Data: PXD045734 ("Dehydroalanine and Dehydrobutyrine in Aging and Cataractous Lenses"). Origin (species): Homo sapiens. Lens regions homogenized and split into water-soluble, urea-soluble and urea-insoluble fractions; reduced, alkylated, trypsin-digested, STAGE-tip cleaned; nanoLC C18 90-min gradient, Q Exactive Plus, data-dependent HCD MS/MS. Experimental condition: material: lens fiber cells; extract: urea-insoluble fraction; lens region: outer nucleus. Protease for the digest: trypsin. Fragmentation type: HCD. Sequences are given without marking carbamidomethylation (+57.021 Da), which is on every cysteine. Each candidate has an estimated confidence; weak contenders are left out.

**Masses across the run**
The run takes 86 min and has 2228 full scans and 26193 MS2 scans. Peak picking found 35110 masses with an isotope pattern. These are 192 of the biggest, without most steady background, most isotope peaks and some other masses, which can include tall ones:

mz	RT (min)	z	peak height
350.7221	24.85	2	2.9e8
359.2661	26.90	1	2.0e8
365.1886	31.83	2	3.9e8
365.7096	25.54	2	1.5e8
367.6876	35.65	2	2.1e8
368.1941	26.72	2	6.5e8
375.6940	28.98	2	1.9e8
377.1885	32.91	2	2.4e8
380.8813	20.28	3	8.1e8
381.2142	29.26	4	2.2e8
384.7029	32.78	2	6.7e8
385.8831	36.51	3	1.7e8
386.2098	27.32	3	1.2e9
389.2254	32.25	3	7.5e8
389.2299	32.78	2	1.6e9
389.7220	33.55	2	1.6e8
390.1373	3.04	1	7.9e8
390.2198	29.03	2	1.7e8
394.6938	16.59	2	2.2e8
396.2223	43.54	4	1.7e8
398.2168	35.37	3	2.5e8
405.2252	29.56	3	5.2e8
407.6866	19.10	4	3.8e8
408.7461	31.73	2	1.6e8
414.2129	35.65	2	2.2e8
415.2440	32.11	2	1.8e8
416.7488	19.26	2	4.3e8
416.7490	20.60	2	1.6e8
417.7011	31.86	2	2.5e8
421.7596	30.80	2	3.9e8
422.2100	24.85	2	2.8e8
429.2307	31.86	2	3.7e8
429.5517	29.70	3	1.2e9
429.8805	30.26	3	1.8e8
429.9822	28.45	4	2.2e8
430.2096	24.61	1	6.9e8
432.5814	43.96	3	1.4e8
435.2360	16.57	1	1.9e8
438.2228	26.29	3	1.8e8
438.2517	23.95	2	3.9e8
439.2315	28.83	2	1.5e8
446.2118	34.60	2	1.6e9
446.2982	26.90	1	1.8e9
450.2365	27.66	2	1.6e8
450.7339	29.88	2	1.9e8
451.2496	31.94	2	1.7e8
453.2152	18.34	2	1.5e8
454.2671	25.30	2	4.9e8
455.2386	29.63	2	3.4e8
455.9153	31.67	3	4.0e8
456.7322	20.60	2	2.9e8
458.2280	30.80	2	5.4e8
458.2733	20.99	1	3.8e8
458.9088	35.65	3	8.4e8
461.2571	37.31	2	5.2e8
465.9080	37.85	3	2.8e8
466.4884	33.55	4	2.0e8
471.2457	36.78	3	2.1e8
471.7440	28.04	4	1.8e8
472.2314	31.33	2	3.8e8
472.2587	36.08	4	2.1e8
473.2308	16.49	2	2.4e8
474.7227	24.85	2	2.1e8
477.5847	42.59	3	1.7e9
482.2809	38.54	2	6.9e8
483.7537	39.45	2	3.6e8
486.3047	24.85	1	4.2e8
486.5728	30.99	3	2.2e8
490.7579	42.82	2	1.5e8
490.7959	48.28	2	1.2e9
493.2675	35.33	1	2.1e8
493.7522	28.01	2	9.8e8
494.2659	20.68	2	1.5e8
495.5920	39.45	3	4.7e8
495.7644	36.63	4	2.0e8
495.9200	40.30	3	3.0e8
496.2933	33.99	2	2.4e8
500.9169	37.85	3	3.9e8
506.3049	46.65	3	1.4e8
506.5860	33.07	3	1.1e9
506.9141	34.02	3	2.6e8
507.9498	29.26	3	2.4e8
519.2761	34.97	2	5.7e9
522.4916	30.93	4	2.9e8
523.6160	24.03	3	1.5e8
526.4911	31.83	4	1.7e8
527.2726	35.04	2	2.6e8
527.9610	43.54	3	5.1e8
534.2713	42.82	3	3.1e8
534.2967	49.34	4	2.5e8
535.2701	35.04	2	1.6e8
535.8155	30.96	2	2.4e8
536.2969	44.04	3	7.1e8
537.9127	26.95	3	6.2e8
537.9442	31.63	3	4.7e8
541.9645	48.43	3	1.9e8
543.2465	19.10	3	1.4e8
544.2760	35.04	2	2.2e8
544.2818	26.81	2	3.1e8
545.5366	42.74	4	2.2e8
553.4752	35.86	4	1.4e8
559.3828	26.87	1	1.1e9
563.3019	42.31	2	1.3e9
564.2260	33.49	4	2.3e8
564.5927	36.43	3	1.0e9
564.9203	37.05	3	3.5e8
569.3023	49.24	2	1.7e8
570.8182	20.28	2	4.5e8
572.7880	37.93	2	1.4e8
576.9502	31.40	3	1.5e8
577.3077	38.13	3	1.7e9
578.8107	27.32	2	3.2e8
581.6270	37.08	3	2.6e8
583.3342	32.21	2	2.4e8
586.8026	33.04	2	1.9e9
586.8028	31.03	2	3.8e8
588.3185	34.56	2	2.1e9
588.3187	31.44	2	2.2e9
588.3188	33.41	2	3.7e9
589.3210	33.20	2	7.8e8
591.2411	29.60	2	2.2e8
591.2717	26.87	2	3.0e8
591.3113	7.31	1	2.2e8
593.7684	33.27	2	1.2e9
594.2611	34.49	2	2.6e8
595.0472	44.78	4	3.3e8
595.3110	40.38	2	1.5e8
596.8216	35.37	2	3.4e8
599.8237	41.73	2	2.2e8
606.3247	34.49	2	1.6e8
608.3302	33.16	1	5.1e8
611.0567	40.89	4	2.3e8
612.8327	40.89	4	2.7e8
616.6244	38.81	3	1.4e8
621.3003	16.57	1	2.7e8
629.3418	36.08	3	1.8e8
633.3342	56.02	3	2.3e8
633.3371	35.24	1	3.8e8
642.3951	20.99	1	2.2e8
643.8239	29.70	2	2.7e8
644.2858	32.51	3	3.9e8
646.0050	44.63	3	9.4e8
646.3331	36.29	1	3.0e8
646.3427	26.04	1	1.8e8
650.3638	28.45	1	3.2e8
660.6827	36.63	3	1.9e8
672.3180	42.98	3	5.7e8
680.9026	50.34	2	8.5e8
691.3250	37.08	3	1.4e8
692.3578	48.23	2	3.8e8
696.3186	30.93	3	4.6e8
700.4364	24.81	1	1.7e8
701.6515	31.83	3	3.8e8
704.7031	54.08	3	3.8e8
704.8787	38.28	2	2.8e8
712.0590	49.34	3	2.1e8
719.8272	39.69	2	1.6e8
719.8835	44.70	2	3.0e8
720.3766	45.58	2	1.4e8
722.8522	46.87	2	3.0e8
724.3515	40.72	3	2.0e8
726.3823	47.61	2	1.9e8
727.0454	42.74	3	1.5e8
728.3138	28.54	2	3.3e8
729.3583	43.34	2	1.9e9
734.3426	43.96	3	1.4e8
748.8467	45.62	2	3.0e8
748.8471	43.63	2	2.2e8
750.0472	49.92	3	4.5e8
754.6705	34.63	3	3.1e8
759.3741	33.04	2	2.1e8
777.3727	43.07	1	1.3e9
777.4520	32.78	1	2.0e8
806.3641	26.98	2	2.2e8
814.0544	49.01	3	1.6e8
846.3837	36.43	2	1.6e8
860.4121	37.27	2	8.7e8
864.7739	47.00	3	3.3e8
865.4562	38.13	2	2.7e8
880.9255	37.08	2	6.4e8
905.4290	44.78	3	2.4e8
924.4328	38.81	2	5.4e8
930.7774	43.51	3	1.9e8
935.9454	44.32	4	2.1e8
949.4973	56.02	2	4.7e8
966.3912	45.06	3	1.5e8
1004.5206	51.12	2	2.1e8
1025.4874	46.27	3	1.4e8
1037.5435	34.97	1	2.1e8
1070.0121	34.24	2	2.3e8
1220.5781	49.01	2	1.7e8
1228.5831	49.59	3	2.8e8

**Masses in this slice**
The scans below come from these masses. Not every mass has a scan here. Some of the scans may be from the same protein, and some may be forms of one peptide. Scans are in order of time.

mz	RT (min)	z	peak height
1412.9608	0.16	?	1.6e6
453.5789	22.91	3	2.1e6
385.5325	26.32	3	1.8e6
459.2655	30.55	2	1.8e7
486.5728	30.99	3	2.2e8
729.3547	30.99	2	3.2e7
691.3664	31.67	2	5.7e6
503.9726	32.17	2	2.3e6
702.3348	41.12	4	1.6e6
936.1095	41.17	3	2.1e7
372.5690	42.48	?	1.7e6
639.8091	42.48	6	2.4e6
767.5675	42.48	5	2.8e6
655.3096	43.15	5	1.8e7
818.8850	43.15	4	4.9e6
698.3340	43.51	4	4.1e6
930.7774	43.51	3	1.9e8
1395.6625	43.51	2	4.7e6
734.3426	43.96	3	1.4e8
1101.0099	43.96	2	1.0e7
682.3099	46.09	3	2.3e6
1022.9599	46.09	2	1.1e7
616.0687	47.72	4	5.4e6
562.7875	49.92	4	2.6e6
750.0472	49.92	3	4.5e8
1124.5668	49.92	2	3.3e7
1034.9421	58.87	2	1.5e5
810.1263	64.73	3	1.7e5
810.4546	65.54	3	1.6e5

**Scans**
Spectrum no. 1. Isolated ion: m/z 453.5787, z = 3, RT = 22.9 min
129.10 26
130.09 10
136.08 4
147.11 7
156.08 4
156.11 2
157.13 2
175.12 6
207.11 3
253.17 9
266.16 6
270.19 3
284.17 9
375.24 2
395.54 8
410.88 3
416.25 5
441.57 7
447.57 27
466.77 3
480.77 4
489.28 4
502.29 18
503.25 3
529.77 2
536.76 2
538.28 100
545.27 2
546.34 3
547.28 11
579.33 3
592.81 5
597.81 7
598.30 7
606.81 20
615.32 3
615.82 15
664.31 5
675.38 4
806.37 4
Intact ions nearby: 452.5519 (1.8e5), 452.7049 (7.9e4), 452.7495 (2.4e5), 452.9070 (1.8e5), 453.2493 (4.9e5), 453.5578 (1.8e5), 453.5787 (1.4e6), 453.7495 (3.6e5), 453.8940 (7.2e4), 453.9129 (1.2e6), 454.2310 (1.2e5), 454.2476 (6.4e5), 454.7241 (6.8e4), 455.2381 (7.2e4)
Proposed peptide: LRLYEREDHK (99%)
Annotated peaks:
129.10 26 y1-H2O
130.09 10 y1-NH3
136.08 4 Y immonium
147.11 7 y1
156.08 4 ?
156.11 2 ?
157.13 2 ?
175.12 6 ?
207.11 3 ?
253.17 9 b2-NH3
266.16 6 y2-H2O
270.19 3 b2
284.17 9 y2
375.24 2 ?
395.54 8 ?
410.88 3 ?
416.25 5 b6++
441.57 7 ?
447.57 27 p-H2O+++
466.77 3 ?
480.77 4 b7++
489.28 4 ?
502.29 18 ?
503.25 3 ?
529.77 2 b8-NH3++
536.76 2 y8-NH3++
538.28 100 b8++
545.27 2 y8++
546.34 3 b4
547.28 11 ?
579.33 3 ?
592.81 5 ?
597.81 7 b9-H2O++
598.30 7 b9-NH3++
606.81 20 b9++
615.32 3 ?
615.82 15 ?
664.31 5 ?
675.38 4 b5
806.37 4 ?

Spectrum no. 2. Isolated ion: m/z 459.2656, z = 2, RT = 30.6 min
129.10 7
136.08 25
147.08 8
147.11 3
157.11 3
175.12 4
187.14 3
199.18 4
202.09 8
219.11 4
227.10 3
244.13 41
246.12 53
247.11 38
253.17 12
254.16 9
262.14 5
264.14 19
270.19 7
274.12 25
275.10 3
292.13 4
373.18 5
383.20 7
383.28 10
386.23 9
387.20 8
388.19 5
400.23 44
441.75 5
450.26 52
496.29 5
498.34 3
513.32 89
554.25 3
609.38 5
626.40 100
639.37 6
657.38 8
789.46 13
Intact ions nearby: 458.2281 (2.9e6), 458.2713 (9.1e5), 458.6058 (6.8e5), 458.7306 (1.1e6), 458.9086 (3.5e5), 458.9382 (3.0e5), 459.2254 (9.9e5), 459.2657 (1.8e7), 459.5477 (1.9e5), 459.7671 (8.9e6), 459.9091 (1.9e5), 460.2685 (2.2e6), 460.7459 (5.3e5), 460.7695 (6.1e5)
Proposed peptide: QYLLRPQ (99%)
Annotated peaks:
129.10 7 ?
136.08 25 Y immonium
147.08 8 y1
147.11 3 ?
157.11 3 ?
175.12 4 ?
187.14 3 ?
199.18 4 ?
202.09 8 ?
219.11 4 ?
227.10 3 y2-NH3
244.13 41 y2
246.12 53 ?
247.11 38 ?
253.17 12 ?
254.16 9 internal RP
262.14 5 ?
264.14 19 a2
270.19 7 internal LR
274.12 25 b2-H2O
275.10 3 b2-NH3
292.13 4 b2
373.18 5 ?
383.20 7 y3-NH3
383.28 10 internal LLR
386.23 9 b6++
387.20 8 b3-H2O
388.19 5 b3-NH3
400.23 44 y3
441.75 5 ?
450.26 52 p-H2O++
496.29 5 y4-NH3
498.34 3 ?
513.32 89 y4
554.25 3 ?
609.38 5 y5-NH3
626.40 100 y5
639.37 6 ?
657.38 8 b5-NH3
789.46 13 y6

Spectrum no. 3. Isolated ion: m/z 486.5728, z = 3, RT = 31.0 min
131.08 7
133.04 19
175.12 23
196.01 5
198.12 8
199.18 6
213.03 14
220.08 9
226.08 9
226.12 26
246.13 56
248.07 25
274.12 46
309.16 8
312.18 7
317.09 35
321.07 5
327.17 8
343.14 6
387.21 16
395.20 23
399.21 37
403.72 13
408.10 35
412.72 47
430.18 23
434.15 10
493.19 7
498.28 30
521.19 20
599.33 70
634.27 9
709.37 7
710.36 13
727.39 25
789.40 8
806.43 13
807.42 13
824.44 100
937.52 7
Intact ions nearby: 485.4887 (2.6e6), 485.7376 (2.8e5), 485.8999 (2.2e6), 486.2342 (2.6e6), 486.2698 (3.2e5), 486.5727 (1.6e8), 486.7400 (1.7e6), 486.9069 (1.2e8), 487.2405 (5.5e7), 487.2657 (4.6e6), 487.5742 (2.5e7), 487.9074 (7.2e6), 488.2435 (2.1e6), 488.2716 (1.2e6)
Proposed peptide: SCCLIPQTVSHR (99%)
Annotated peaks:
131.08 7 ?
133.04 19 C(cam) immonium
175.12 23 y1
196.01 5 ?
198.12 8 internal PQ-CO
199.18 6 ?
213.03 14 ?
220.08 9 a2
226.08 9 ?
226.12 26 internal PQ
246.13 56 internal CL-CO
248.07 25 b2
274.12 46 internal CL
309.16 8 internal PQT-H2O
312.18 7 y2
317.09 35 ?
321.07 5 internal CC
327.17 8 internal PQT
343.14 6 ?
387.21 16 internal CLI
395.20 23 ?
399.21 37 y3
403.72 13 y7-H2O++
408.10 35 b3
412.72 47 y7++
430.18 23 ?
434.15 10 internal CCL
493.19 7 a4
498.28 30 y4
521.19 20 b4
599.33 70 y5
634.27 9 b5
709.37 7 y6-H2O
710.36 13 y6-NH3
727.39 25 y6
789.40 8 ?
806.43 13 y7-H2O
807.42 13 y7-NH3
824.44 100 y7
937.52 7 y8

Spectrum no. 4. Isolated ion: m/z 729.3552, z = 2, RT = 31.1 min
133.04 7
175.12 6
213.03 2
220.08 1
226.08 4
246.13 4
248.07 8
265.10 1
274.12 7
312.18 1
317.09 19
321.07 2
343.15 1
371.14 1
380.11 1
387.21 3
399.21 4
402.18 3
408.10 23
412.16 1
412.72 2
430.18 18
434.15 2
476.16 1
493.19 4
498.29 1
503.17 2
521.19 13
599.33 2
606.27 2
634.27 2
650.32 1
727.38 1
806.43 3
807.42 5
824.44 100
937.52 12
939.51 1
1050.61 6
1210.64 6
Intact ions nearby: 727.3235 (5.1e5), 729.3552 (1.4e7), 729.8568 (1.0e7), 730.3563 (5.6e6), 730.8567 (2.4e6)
The same neutral mass as scan 3, in a different charge state and at about the same time. The peaks in common include that scan's y1, y2, y3, y5, y6, y7, y7++ and y8.
Proposed peptide: SCCLIPQTVSHR (99%)
Annotated peaks:
133.04 7 C(cam) immonium
175.12 6 y1
213.03 2 ?
220.08 1 a2
226.08 4 ?
246.13 4 internal CL-CO
248.07 8 b2
265.10 1 ?
274.12 7 internal CL
312.18 1 y2
317.09 19 ?
321.07 2 internal CC
343.15 1 ?
371.14 1 ?
380.11 1 a3
387.21 3 internal CLI
399.21 4 y3
402.18 3 ?
408.10 23 b3
412.16 1 ?
412.72 2 y7++
430.18 18 ?
434.15 2 internal CCL
476.16 1 ?
493.19 4 a4
498.29 1 ?
503.17 2 b4-H2O
521.19 13 b4
599.33 2 y5
606.27 2 a5
634.27 2 b5
650.32 1 internal PQTVSH
727.38 1 y6
806.43 3 y7-H2O
807.42 5 y7-NH3
824.44 100 y7
937.52 12 y8
939.51 1 ?
1050.61 6 y9
1210.64 6 y10

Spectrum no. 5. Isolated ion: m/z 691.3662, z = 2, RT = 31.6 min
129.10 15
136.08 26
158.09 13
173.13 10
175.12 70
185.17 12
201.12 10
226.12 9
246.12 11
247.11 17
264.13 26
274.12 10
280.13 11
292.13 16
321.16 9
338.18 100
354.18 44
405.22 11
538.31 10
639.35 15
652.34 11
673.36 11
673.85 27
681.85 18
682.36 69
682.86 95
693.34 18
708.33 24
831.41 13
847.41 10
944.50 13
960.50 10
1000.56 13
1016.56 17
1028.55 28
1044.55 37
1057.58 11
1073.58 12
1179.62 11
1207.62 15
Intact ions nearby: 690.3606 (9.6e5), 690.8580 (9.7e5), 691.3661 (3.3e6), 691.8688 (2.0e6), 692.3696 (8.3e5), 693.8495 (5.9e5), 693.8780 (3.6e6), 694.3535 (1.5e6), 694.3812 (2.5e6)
Proposed peptide: QYLLRP[Oxidation]QEYR (70%)
Annotated peaks:
129.10 15 ?
136.08 26 Y immonium
158.09 13 y1-NH3
173.13 10 ?
175.12 70 y1
185.17 12 ?
201.12 10 ?
226.12 9 ?
246.12 11 ?
247.11 17 ?
264.13 26 a2
274.12 10 b2-H2O
280.13 11 ?
292.13 16 b2
321.16 9 y2-NH3
338.18 100 y2
354.18 44 ?
405.22 11 b3
538.31 10 ?
639.35 15 ?
652.34 11 ?
673.36 11 ?
673.85 27 ?
681.85 18 ?
682.36 69 p-H2O++
682.86 95 p-NH3++
693.34 18 ?
708.33 24 y5
831.41 13 ?
847.41 10 y6-NH3
944.50 13 ?
960.50 10 y7-NH3
1000.56 13 ?
1016.56 17 a8
1028.55 28 ?
1044.55 37 b8
1057.58 11 ?
1073.58 12 y8-NH3
1179.62 11 a9
1207.62 15 b9

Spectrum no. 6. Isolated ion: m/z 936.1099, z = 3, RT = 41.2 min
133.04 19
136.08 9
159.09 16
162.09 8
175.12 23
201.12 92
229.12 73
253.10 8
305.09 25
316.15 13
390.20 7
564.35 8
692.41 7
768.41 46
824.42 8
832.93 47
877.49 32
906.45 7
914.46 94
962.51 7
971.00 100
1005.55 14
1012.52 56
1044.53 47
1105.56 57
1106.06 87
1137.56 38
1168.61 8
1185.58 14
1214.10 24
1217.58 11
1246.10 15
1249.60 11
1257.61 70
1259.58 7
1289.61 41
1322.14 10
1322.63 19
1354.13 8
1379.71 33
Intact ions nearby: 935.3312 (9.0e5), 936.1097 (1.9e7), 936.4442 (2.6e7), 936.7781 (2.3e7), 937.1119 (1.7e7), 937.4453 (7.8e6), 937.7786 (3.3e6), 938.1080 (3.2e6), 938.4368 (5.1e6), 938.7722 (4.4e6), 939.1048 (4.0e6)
Proposed peptide: VESGCWM[Oxidation]LYERPNYQGQQYLLR (99%)
Annotated peaks:
133.04 19 C(cam) immonium
136.08 9 Y immonium
159.09 16 W immonium
162.09 8 ?
175.12 23 y1
201.12 92 a2
229.12 73 b2
253.10 8 ?
305.09 25 internal SGC
316.15 13 b3
390.20 7 ?
564.35 8 y4
692.41 7 y5
768.41 46 y12++
824.42 8 y13-NH3++
832.93 47 y13++
877.49 32 y7
906.45 7 ?
914.46 94 y14++
962.51 7 ?
971.00 100 y15++
1005.55 14 y8
1012.52 56 y16-CH4SO++
1044.53 47 y16++
1105.56 57 y17-CH4SO++
1106.06 87 y17-CH4SO++ isotope
1137.56 38 y17++
1168.61 8 y9
1185.58 14 y18-CH4SO++
1214.10 24 y19-CH4SO++
1217.58 11 y18++
1246.10 15 y19++
1249.60 11 ?
1257.61 70 y20-CH4SO++
1259.58 7 ?
1289.61 41 y20++
1322.14 10 ?
1322.63 19 ?
1354.13 8 y21++
1379.71 33 y11

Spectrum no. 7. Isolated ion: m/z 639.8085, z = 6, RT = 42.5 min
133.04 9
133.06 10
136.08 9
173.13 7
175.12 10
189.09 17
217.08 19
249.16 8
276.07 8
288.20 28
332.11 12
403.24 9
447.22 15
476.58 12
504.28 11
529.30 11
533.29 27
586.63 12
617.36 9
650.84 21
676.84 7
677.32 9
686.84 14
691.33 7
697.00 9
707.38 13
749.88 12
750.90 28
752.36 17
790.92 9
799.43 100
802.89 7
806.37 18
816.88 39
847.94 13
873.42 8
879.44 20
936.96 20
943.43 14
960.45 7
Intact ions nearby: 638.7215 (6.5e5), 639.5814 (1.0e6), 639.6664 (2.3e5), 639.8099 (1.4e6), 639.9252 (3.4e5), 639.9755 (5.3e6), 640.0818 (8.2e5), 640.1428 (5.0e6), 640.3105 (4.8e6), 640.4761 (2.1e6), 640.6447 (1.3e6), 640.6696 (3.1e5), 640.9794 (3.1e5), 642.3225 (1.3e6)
Proposed peptide: LYEREDHKGLMMELSEDCPSIQDRFHLSEIR (99%)
Annotated peaks:
133.04 9 C(cam) immonium
133.06 10 ?
136.08 9 Y immonium
173.13 7 ?
175.12 10 y1
189.09 17 internal SE-CO
217.08 19 internal SE
249.16 8 a2
276.07 8 internal DC
288.20 28 y2
332.11 12 internal SED
403.24 9 ?
447.22 15 ?
476.58 12 ?
504.28 11 y4
529.30 11 y8++
533.29 27 y13+++
586.63 12 y14+++
617.36 9 y5
650.84 21 y10++
676.84 7 ?
677.32 9 ?
686.84 14 b11++
691.33 7 ?
697.00 9 y17+++
707.38 13 y11++
749.88 12 ?
750.90 28 y12++
752.36 17 b12++
790.92 9 y13-NH3++
799.43 100 y13++
802.89 7 ?
806.37 18 b6
816.88 39 b13++
847.94 13 ?
873.42 8 b14++
879.44 20 y14++
936.96 20 y15++
943.43 14 b7
960.45 7 ?

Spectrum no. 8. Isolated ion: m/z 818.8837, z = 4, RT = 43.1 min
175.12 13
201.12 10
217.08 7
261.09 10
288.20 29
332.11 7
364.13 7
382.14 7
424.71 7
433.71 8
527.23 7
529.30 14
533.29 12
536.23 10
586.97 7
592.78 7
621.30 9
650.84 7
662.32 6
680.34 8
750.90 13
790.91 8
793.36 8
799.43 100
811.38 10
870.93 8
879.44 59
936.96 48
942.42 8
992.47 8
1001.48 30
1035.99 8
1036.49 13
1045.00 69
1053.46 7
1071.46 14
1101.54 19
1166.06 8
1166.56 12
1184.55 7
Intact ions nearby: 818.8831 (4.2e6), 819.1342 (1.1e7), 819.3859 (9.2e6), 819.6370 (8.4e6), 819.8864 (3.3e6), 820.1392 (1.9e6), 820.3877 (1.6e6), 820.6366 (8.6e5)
Compared with scan 7, the neutral mass is about 561.30 Da lighter. Shared peaks include that scan's y2, y8++, y10++, y12++, y13++, y13+++, y14++ and y15++. Shifted by that mass, divided by the ion's charge: scan 7's b7 to 382.14 (b3 here), b13++ to 536.23 (b9++ here), b14++ to 592.78 (b10++ here).
Proposed peptide: EDHKGLMMELSEDCPSIQDRFHLSEIR (99%)
Annotated peaks:
175.12 13 y1
201.12 10 internal LS
217.08 7 a2
261.09 10 internal ME
288.20 29 y2
332.11 7 internal SED
364.13 7 b3-H2O
382.14 7 b3
424.71 7 ?
433.71 8 ?
527.23 7 b9-H2O++
529.30 14 y8++
533.29 12 y13+++
536.23 10 b9++
586.97 7 ?
592.78 7 b10++
621.30 9 ?
650.84 7 y10++
662.32 6 b6-H2O
680.34 8 b6
750.90 13 y12++
790.91 8 y13-NH3++
793.36 8 b7-H2O
799.43 100 y13++
811.38 10 b7
870.93 8 y14-NH3++
879.44 59 y14++
936.96 48 y15++
942.42 8 b8
992.47 8 y16-H2O++
1001.48 30 y16++
1035.99 8 y17-H2O++
1036.49 13 y17-NH3++
1045.00 69 y17++
1053.46 7 b9-H2O
1071.46 14 b9
1101.54 19 y18++
1166.06 8 y19++
1166.56 12 y19++ isotope
1184.55 7 b10

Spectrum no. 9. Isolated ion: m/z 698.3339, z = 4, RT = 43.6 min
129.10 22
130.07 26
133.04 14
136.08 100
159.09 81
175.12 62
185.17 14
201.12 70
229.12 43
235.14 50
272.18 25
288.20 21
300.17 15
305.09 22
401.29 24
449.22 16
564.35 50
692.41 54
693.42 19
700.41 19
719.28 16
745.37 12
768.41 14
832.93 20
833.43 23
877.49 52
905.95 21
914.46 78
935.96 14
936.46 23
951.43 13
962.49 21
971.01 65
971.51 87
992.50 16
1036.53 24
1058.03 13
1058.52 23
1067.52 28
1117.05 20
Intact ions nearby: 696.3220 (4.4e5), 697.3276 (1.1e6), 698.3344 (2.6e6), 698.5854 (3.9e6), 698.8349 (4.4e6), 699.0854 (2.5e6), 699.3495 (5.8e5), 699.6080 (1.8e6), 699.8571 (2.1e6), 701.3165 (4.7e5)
Against scan 6, the neutral mass is about 16.00 Da lighter. Recurring here: that scan's y1, y4, y5, y7, y12++, y13++, y14++ and y15++. Moved by the same mass, divided by the ion's charge: scan 6's y16++ to 1036.53.
Proposed peptide: VESGCWMLYERPNYQGQQYLLR (99%)
Annotated peaks:
129.10 22 ?
130.07 26 ?
133.04 14 C(cam) immonium
136.08 100 Y immonium
159.09 81 W immonium
175.12 62 y1
185.17 14 ?
201.12 70 a2
229.12 43 b2
235.14 50 ?
272.18 25 ?
288.20 21 y2
300.17 15 ?
305.09 22 internal SGC
401.29 24 y3
449.22 16 internal YER
564.35 50 y4
692.41 54 y5
693.42 19 ?
700.41 19 ?
719.28 16 b6
745.37 12 ?
768.41 14 y12++
832.93 20 y13++
833.43 23 y13++ isotope
877.49 52 y7
905.95 21 y14-NH3++
914.46 78 y14++
935.96 14 ?
936.46 23 ?
951.43 13 ?
962.49 21 y15-NH3++
971.01 65 y15++
971.51 87 y15++ isotope
992.50 16 ?
1036.53 24 y16++
1058.03 13 ?
1058.52 23 ?
1067.52 28 ?
1117.05 20 ?

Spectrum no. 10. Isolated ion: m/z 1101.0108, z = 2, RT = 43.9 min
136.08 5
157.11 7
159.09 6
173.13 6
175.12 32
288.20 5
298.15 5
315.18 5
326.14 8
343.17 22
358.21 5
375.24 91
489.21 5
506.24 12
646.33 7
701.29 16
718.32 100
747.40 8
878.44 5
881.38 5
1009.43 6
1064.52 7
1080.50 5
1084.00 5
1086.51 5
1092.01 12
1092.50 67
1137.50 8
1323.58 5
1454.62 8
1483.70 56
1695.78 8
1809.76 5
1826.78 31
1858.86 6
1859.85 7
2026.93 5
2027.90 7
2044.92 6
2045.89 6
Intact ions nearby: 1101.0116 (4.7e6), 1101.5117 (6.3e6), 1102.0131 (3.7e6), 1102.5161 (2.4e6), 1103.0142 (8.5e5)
Proposed peptide: RGEYPDYQQWMGLSDSIR (99%)
Annotated peaks:
136.08 5 Y immonium
157.11 7 y1-H2O
159.09 6 W immonium
173.13 6 ?
175.12 32 y1
288.20 5 y2
298.15 5 ?
315.18 5 a3
326.14 8 b3-NH3
343.17 22 b3
358.21 5 y3-NH3
375.24 91 y3
489.21 5 b4-NH3
506.24 12 b4
646.33 7 ?
701.29 16 b6-NH3
718.32 100 b6
747.40 8 y7
878.44 5 y8
881.38 5 b7
1009.43 6 b8
1064.52 7 y9
1080.50 5 ?
1084.00 5 ?
1086.51 5 ?
1092.01 12 p-H2O++
1092.50 67 p-NH3++
1137.50 8 b9
1323.58 5 b10
1454.62 8 b11
1483.70 56 y12
1695.78 8 y14
1809.76 5 b15-NH3
1826.78 31 b15
1858.86 6 y15
1859.85 7 y15 isotope
2026.93 5 ?
2027.90 7 y17-NH3
2044.92 6 y17
2045.89 6 ?

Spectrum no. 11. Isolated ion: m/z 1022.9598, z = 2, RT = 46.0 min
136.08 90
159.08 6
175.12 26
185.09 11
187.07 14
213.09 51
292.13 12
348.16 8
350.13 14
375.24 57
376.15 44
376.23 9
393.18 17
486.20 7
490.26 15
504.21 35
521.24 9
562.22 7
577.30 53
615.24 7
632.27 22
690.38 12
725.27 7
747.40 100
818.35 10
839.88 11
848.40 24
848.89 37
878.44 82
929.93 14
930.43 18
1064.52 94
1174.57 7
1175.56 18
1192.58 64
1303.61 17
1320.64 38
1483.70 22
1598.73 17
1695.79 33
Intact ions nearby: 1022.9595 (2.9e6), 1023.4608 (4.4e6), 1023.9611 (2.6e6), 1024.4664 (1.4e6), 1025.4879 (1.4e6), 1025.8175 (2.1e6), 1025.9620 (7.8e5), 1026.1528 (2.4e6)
Against scan 10, the neutral mass is about 156.10 Da lighter. Recurring here: scan 10's y1, y3, y7, y8, y9, y12 and y14. Shifted by that mass: scan 10's b3 to 187.07 (b2 here), b4 to 350.13 (b3 here), b6 to 562.22 (b5 here), b7 to 725.27 (b6 here).
Proposed peptide: GEYPDYQQWMGLSDSIR (99%)
Annotated peaks:
136.08 90 Y immonium
159.08 6 a2
175.12 26 y1
185.09 11 internal PD-CO
187.07 14 b2
213.09 51 internal PD
292.13 12 internal YQ
348.16 8 ?
350.13 14 b3
375.24 57 y3
376.15 44 internal YPD
376.23 9 ?
393.18 17 ?
486.20 7 ?
490.26 15 y4
504.21 35 internal PDYQ
521.24 9 ?
562.22 7 b5
577.30 53 y5
615.24 7 ?
632.27 22 internal PDYQQ
690.38 12 y6
725.27 7 b6
747.40 100 y7
818.35 10 internal PDYQQW
839.88 11 y14-NH3++
848.40 24 y14++
848.89 37 y14++ isotope
878.44 82 y8
929.93 14 y15++
930.43 18 y15++ isotope
1064.52 94 y9
1174.57 7 y10-H2O
1175.56 18 y10-NH3
1192.58 64 y10
1303.61 17 y11-NH3
1320.64 38 y11
1483.70 22 y12
1598.73 17 y13
1695.79 33 y14

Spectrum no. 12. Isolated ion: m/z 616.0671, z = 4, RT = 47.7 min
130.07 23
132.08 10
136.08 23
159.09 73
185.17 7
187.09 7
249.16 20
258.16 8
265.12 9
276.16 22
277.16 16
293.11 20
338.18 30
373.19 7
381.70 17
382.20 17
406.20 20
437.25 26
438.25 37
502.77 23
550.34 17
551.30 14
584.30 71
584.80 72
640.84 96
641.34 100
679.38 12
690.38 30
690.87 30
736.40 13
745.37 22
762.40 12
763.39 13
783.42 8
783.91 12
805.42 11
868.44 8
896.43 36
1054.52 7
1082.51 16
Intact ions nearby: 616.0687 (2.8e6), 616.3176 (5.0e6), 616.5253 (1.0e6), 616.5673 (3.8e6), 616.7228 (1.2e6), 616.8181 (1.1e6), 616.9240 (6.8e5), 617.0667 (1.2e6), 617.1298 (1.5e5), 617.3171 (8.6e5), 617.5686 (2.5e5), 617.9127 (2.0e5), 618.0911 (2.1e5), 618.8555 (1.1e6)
Proposed peptide: SLHVLEGCWVLYELPNYRGR (99%)
Annotated peaks:
130.07 23 ?
132.08 10 ?
136.08 23 Y immonium
159.09 73 W immonium
185.17 7 ?
187.09 7 ?
249.16 20 internal LY-CO
258.16 8 ?
265.12 9 internal YE-CO
276.16 22 y4++
277.16 16 internal LY
293.11 20 internal YE
338.18 30 b3
373.19 7 y6-NH3++
381.70 17 y6++
382.20 17 ?
406.20 20 internal LYE
437.25 26 b4
438.25 37 y7++
502.77 23 y8++
550.34 17 b5
551.30 14 y4
584.30 71 y9++
584.80 72 y9++ isotope
640.84 96 y10++
641.34 100 y10++ isotope
679.38 12 b6
690.38 30 y11++
690.87 30 y11++ isotope
736.40 13 b7
745.37 22 y6-NH3
762.40 12 y6
763.39 13 ?
783.42 8 y12++
783.91 12 ?
805.42 11 ?
868.44 8 a8
896.43 36 b8
1054.52 7 a9
1082.51 16 b9

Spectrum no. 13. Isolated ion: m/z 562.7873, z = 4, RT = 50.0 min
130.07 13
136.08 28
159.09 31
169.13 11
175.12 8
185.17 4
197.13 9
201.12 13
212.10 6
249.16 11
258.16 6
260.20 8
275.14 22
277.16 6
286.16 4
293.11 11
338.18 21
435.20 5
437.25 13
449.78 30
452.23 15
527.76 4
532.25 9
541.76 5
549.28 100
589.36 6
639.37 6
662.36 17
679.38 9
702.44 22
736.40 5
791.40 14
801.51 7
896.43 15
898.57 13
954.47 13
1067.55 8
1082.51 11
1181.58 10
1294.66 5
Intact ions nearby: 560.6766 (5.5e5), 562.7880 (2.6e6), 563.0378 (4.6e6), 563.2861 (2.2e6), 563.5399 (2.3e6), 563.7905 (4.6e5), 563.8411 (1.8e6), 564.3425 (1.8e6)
Compared with scan 12, this peptide measures about 213.12 Da lighter. The peaks in common include that scan's b3, b4, b6, b7, b8 and b9. Moved by the same mass, divided by the ion's charge: that scan's y6 to 549.28 (y4 here), y6++ to 275.14 (y4++ here).
Proposed peptide: SLHVLEGCWVLYELPNYR (99%)
Annotated peaks:
130.07 13 ?
136.08 28 Y immonium
159.09 31 W immonium
169.13 11 ?
175.12 8 y1
185.17 4 ?
197.13 9 ?
201.12 13 b2
212.10 6 internal PN
249.16 11 internal LY-CO
258.16 6 internal WV-CO
260.20 8 ?
275.14 22 y4++
277.16 6 internal LY
286.16 4 internal WV
293.11 11 internal YE
338.18 21 b3
435.20 5 y3-NH3
437.25 13 b4
449.78 30 ?
452.23 15 y3
527.76 4 ?
532.25 9 y4-NH3
541.76 5 b9++
549.28 100 y4
589.36 6 ?
639.37 6 ?
662.36 17 y5
679.38 9 b6
702.44 22 ?
736.40 5 b7
791.40 14 y6
801.51 7 ?
896.43 15 b8
898.57 13 ?
954.47 13 y7
1067.55 8 y8
1082.51 11 b9
1181.58 10 b10
1294.66 5 b11

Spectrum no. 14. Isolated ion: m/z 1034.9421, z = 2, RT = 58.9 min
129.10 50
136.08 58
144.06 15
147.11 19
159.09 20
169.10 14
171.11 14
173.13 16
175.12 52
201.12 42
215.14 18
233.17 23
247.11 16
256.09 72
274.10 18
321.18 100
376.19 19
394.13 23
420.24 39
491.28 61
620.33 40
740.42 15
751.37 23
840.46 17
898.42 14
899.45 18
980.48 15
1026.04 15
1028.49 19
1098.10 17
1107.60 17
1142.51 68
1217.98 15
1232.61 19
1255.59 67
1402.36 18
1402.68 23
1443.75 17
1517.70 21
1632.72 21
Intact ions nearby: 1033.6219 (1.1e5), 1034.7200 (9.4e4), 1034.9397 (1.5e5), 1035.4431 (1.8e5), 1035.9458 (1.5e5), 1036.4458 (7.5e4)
Proposed peptide: GSEYDDFLDEFMEAVSSK (99%)
Annotated peaks:
129.10 50 y1-H2O
136.08 58 Y immonium
144.06 15 ?
147.11 19 y1
159.09 20 ?
169.10 14 ?
171.11 14 internal AV
173.13 16 ?
175.12 52 ?
201.12 42 ?
215.14 18 ?
233.17 23 ?
247.11 16 ?
256.09 72 b3-H2O
274.10 18 b3
321.18 100 y3
376.19 19 ?
394.13 23 internal YDD
420.24 39 y4
491.28 61 y5
620.33 40 y6
740.42 15 ?
751.37 23 y7
840.46 17 ?
898.42 14 ?
899.45 18 ?
980.48 15 ?
1026.04 15 ?
1028.49 19 ?
1098.10 17 ?
1107.60 17 ?
1142.51 68 y10
1217.98 15 ?
1232.61 19 ?
1255.59 67 y11
1402.36 18 ?
1402.68 23 ?
1443.75 17 ?
1517.70 21 y13
1632.72 21 y14

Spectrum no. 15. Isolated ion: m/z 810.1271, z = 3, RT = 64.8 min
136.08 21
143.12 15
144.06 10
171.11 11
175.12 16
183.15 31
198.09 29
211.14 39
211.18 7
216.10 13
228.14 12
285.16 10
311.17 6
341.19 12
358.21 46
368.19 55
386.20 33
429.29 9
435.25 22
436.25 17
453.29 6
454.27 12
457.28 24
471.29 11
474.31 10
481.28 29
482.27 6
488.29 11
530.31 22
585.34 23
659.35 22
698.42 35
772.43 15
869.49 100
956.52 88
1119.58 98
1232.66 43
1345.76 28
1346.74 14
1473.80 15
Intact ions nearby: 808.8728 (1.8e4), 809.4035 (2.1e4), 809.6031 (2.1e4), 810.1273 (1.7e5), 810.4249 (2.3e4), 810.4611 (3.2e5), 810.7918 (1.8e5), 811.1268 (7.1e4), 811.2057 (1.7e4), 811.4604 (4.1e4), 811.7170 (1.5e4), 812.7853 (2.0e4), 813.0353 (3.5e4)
Proposed peptide: GLNTIPLFVQLLYSPIENIQR (99%)
Annotated peaks:
136.08 21 Y immonium
143.12 15 a2
144.06 10 ?
171.11 11 b2
175.12 16 y1
183.15 31 internal IP-CO
198.09 29 internal NT-H2O
211.14 39 internal IP
211.18 7 ?
216.10 13 internal NT
228.14 12 internal LN
285.16 10 b3
311.17 6 ?
341.19 12 ?
358.21 46 internal PLF
368.19 55 b4-H2O
386.20 33 b4
429.29 9 ?
435.25 22 y7++
436.25 17 ?
453.29 6 ?
454.27 12 ?
457.28 24 internal PLFV
471.29 11 internal IPLF
474.31 10 ?
481.28 29 b5-H2O
482.27 6 ?
488.29 11 internal LFVQ
530.31 22 y4
585.34 23 internal PLFVQ
659.35 22 y5
698.42 35 internal PLFVQL
772.43 15 y6
869.49 100 y7
956.52 88 y8
1119.58 98 y9
1232.66 43 y10
1345.76 28 y11
1346.74 14 ?
1473.80 15 y12

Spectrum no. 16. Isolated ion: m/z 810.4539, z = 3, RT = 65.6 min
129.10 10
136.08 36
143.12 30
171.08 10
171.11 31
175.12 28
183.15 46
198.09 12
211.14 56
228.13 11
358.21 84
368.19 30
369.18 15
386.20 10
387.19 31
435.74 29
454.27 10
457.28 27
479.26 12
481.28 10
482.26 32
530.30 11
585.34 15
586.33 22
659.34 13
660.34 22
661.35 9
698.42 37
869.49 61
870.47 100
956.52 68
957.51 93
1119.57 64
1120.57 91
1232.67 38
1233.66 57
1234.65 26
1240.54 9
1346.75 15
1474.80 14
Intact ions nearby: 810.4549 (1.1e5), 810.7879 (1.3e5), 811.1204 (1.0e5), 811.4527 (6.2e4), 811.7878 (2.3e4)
Proposed peptide: GLNTIPLFVQLLYSPIENIQ[Deamidated]R (45%); or GLNTIPLFVQLLYSPIEN[Deamidated]IQR (45%)
Too few site-determining ions to place the modification firmly.
Annotated peaks (first sequence):
129.10 10 ?
136.08 36 Y immonium
143.12 30 a2
171.08 10 ?
171.11 31 b2
175.12 28 y1
183.15 46 internal IP-CO
198.09 12 ?
211.14 56 internal IP
228.13 11 internal LN
358.21 84 a4
368.19 30 b4-H2O
369.18 15 b4-NH3
386.20 10 b4
387.19 31 ?
435.74 29 y7++
454.27 10 ?
457.28 27 internal PLFV
479.26 12 y8++
481.28 10 b5-H2O
482.26 32 b5-NH3
530.30 11 ?
585.34 15 internal PLFVQ
586.33 22 ?
659.34 13 ?
660.34 22 y5
661.35 9 ?
698.42 37 internal PLFVQL
869.49 61 ?
870.47 100 y7
956.52 68 ?
957.51 93 y8
1119.57 64 ?
1120.57 91 y9
1232.67 38 ?
1233.66 57 y10
1234.65 26 ?
1240.54 9 ?
1346.75 15 y11
1474.80 14 y12

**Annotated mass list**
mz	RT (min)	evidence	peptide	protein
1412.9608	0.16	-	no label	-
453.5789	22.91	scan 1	LRLYEREDHK	CRYGC
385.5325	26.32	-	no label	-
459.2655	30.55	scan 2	QYLLRPQ	CRYGC
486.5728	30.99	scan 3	SCCLIPQTVSHR	CRYGC
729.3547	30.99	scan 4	SCCLIPQTVSHR	CRYGC
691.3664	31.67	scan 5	QYLLRP[Oxidation]QEYR (uncertain)	CRYGC, if the peptide is right
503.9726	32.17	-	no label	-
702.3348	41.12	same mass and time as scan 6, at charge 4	VESGCWM[Oxidation]LYERPNYQGQQYLLR	CRYGC
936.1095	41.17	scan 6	VESGCWM[Oxidation]LYERPNYQGQQYLLR	CRYGC
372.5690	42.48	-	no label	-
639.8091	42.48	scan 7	LYEREDHKGLMMELSEDCPSIQDRFHLSEIR	CRYGC
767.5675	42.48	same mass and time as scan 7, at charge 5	LYEREDHKGLMMELSEDCPSIQDRFHLSEIR	CRYGC
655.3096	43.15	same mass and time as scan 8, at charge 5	EDHKGLMMELSEDCPSIQDRFHLSEIR	CRYGC
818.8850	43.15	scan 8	EDHKGLMMELSEDCPSIQDRFHLSEIR	CRYGC
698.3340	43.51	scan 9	VESGCWMLYERPNYQGQQYLLR	CRYGC
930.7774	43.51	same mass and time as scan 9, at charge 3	VESGCWMLYERPNYQGQQYLLR	CRYGC
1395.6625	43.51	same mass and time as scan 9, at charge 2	VESGCWMLYERPNYQGQQYLLR	CRYGC
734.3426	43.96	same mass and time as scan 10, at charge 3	RGEYPDYQQWMGLSDSIR	CRYGC (or a close relative)
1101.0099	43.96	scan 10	RGEYPDYQQWMGLSDSIR	CRYGC (or a close relative)
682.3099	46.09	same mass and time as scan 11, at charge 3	GEYPDYQQWMGLSDSIR	CRYGC (or a close relative)
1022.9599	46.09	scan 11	GEYPDYQQWMGLSDSIR	CRYGC (or a close relative)
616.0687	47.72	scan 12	SLHVLEGCWVLYELPNYRGR	CRYGC
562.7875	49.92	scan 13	SLHVLEGCWVLYELPNYR	CRYGC
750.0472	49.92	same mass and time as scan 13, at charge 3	SLHVLEGCWVLYELPNYR	CRYGC
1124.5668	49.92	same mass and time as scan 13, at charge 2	SLHVLEGCWVLYELPNYR	CRYGC
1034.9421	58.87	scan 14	GSEYDDFLDEFMEAVSSK	ME1
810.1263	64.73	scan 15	GLNTIPLFVQLLYSPIENIQR	CTNNB1
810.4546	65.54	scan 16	GLNTIPLFVQLLYSPIENIQ[Deamidated]R (site uncertain)	CTNNB1

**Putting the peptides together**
- Scans 1, 2, 3, 4, 6, 7, 8, 9, 10, 11, 12 and 13: 10 peptides of Gamma-crystallin C (CRYGC, P07315). These scans cover residues 38-149 of its 174 residues. 2 of the peptides could also come from a close relative. Scan 5 may belong here too.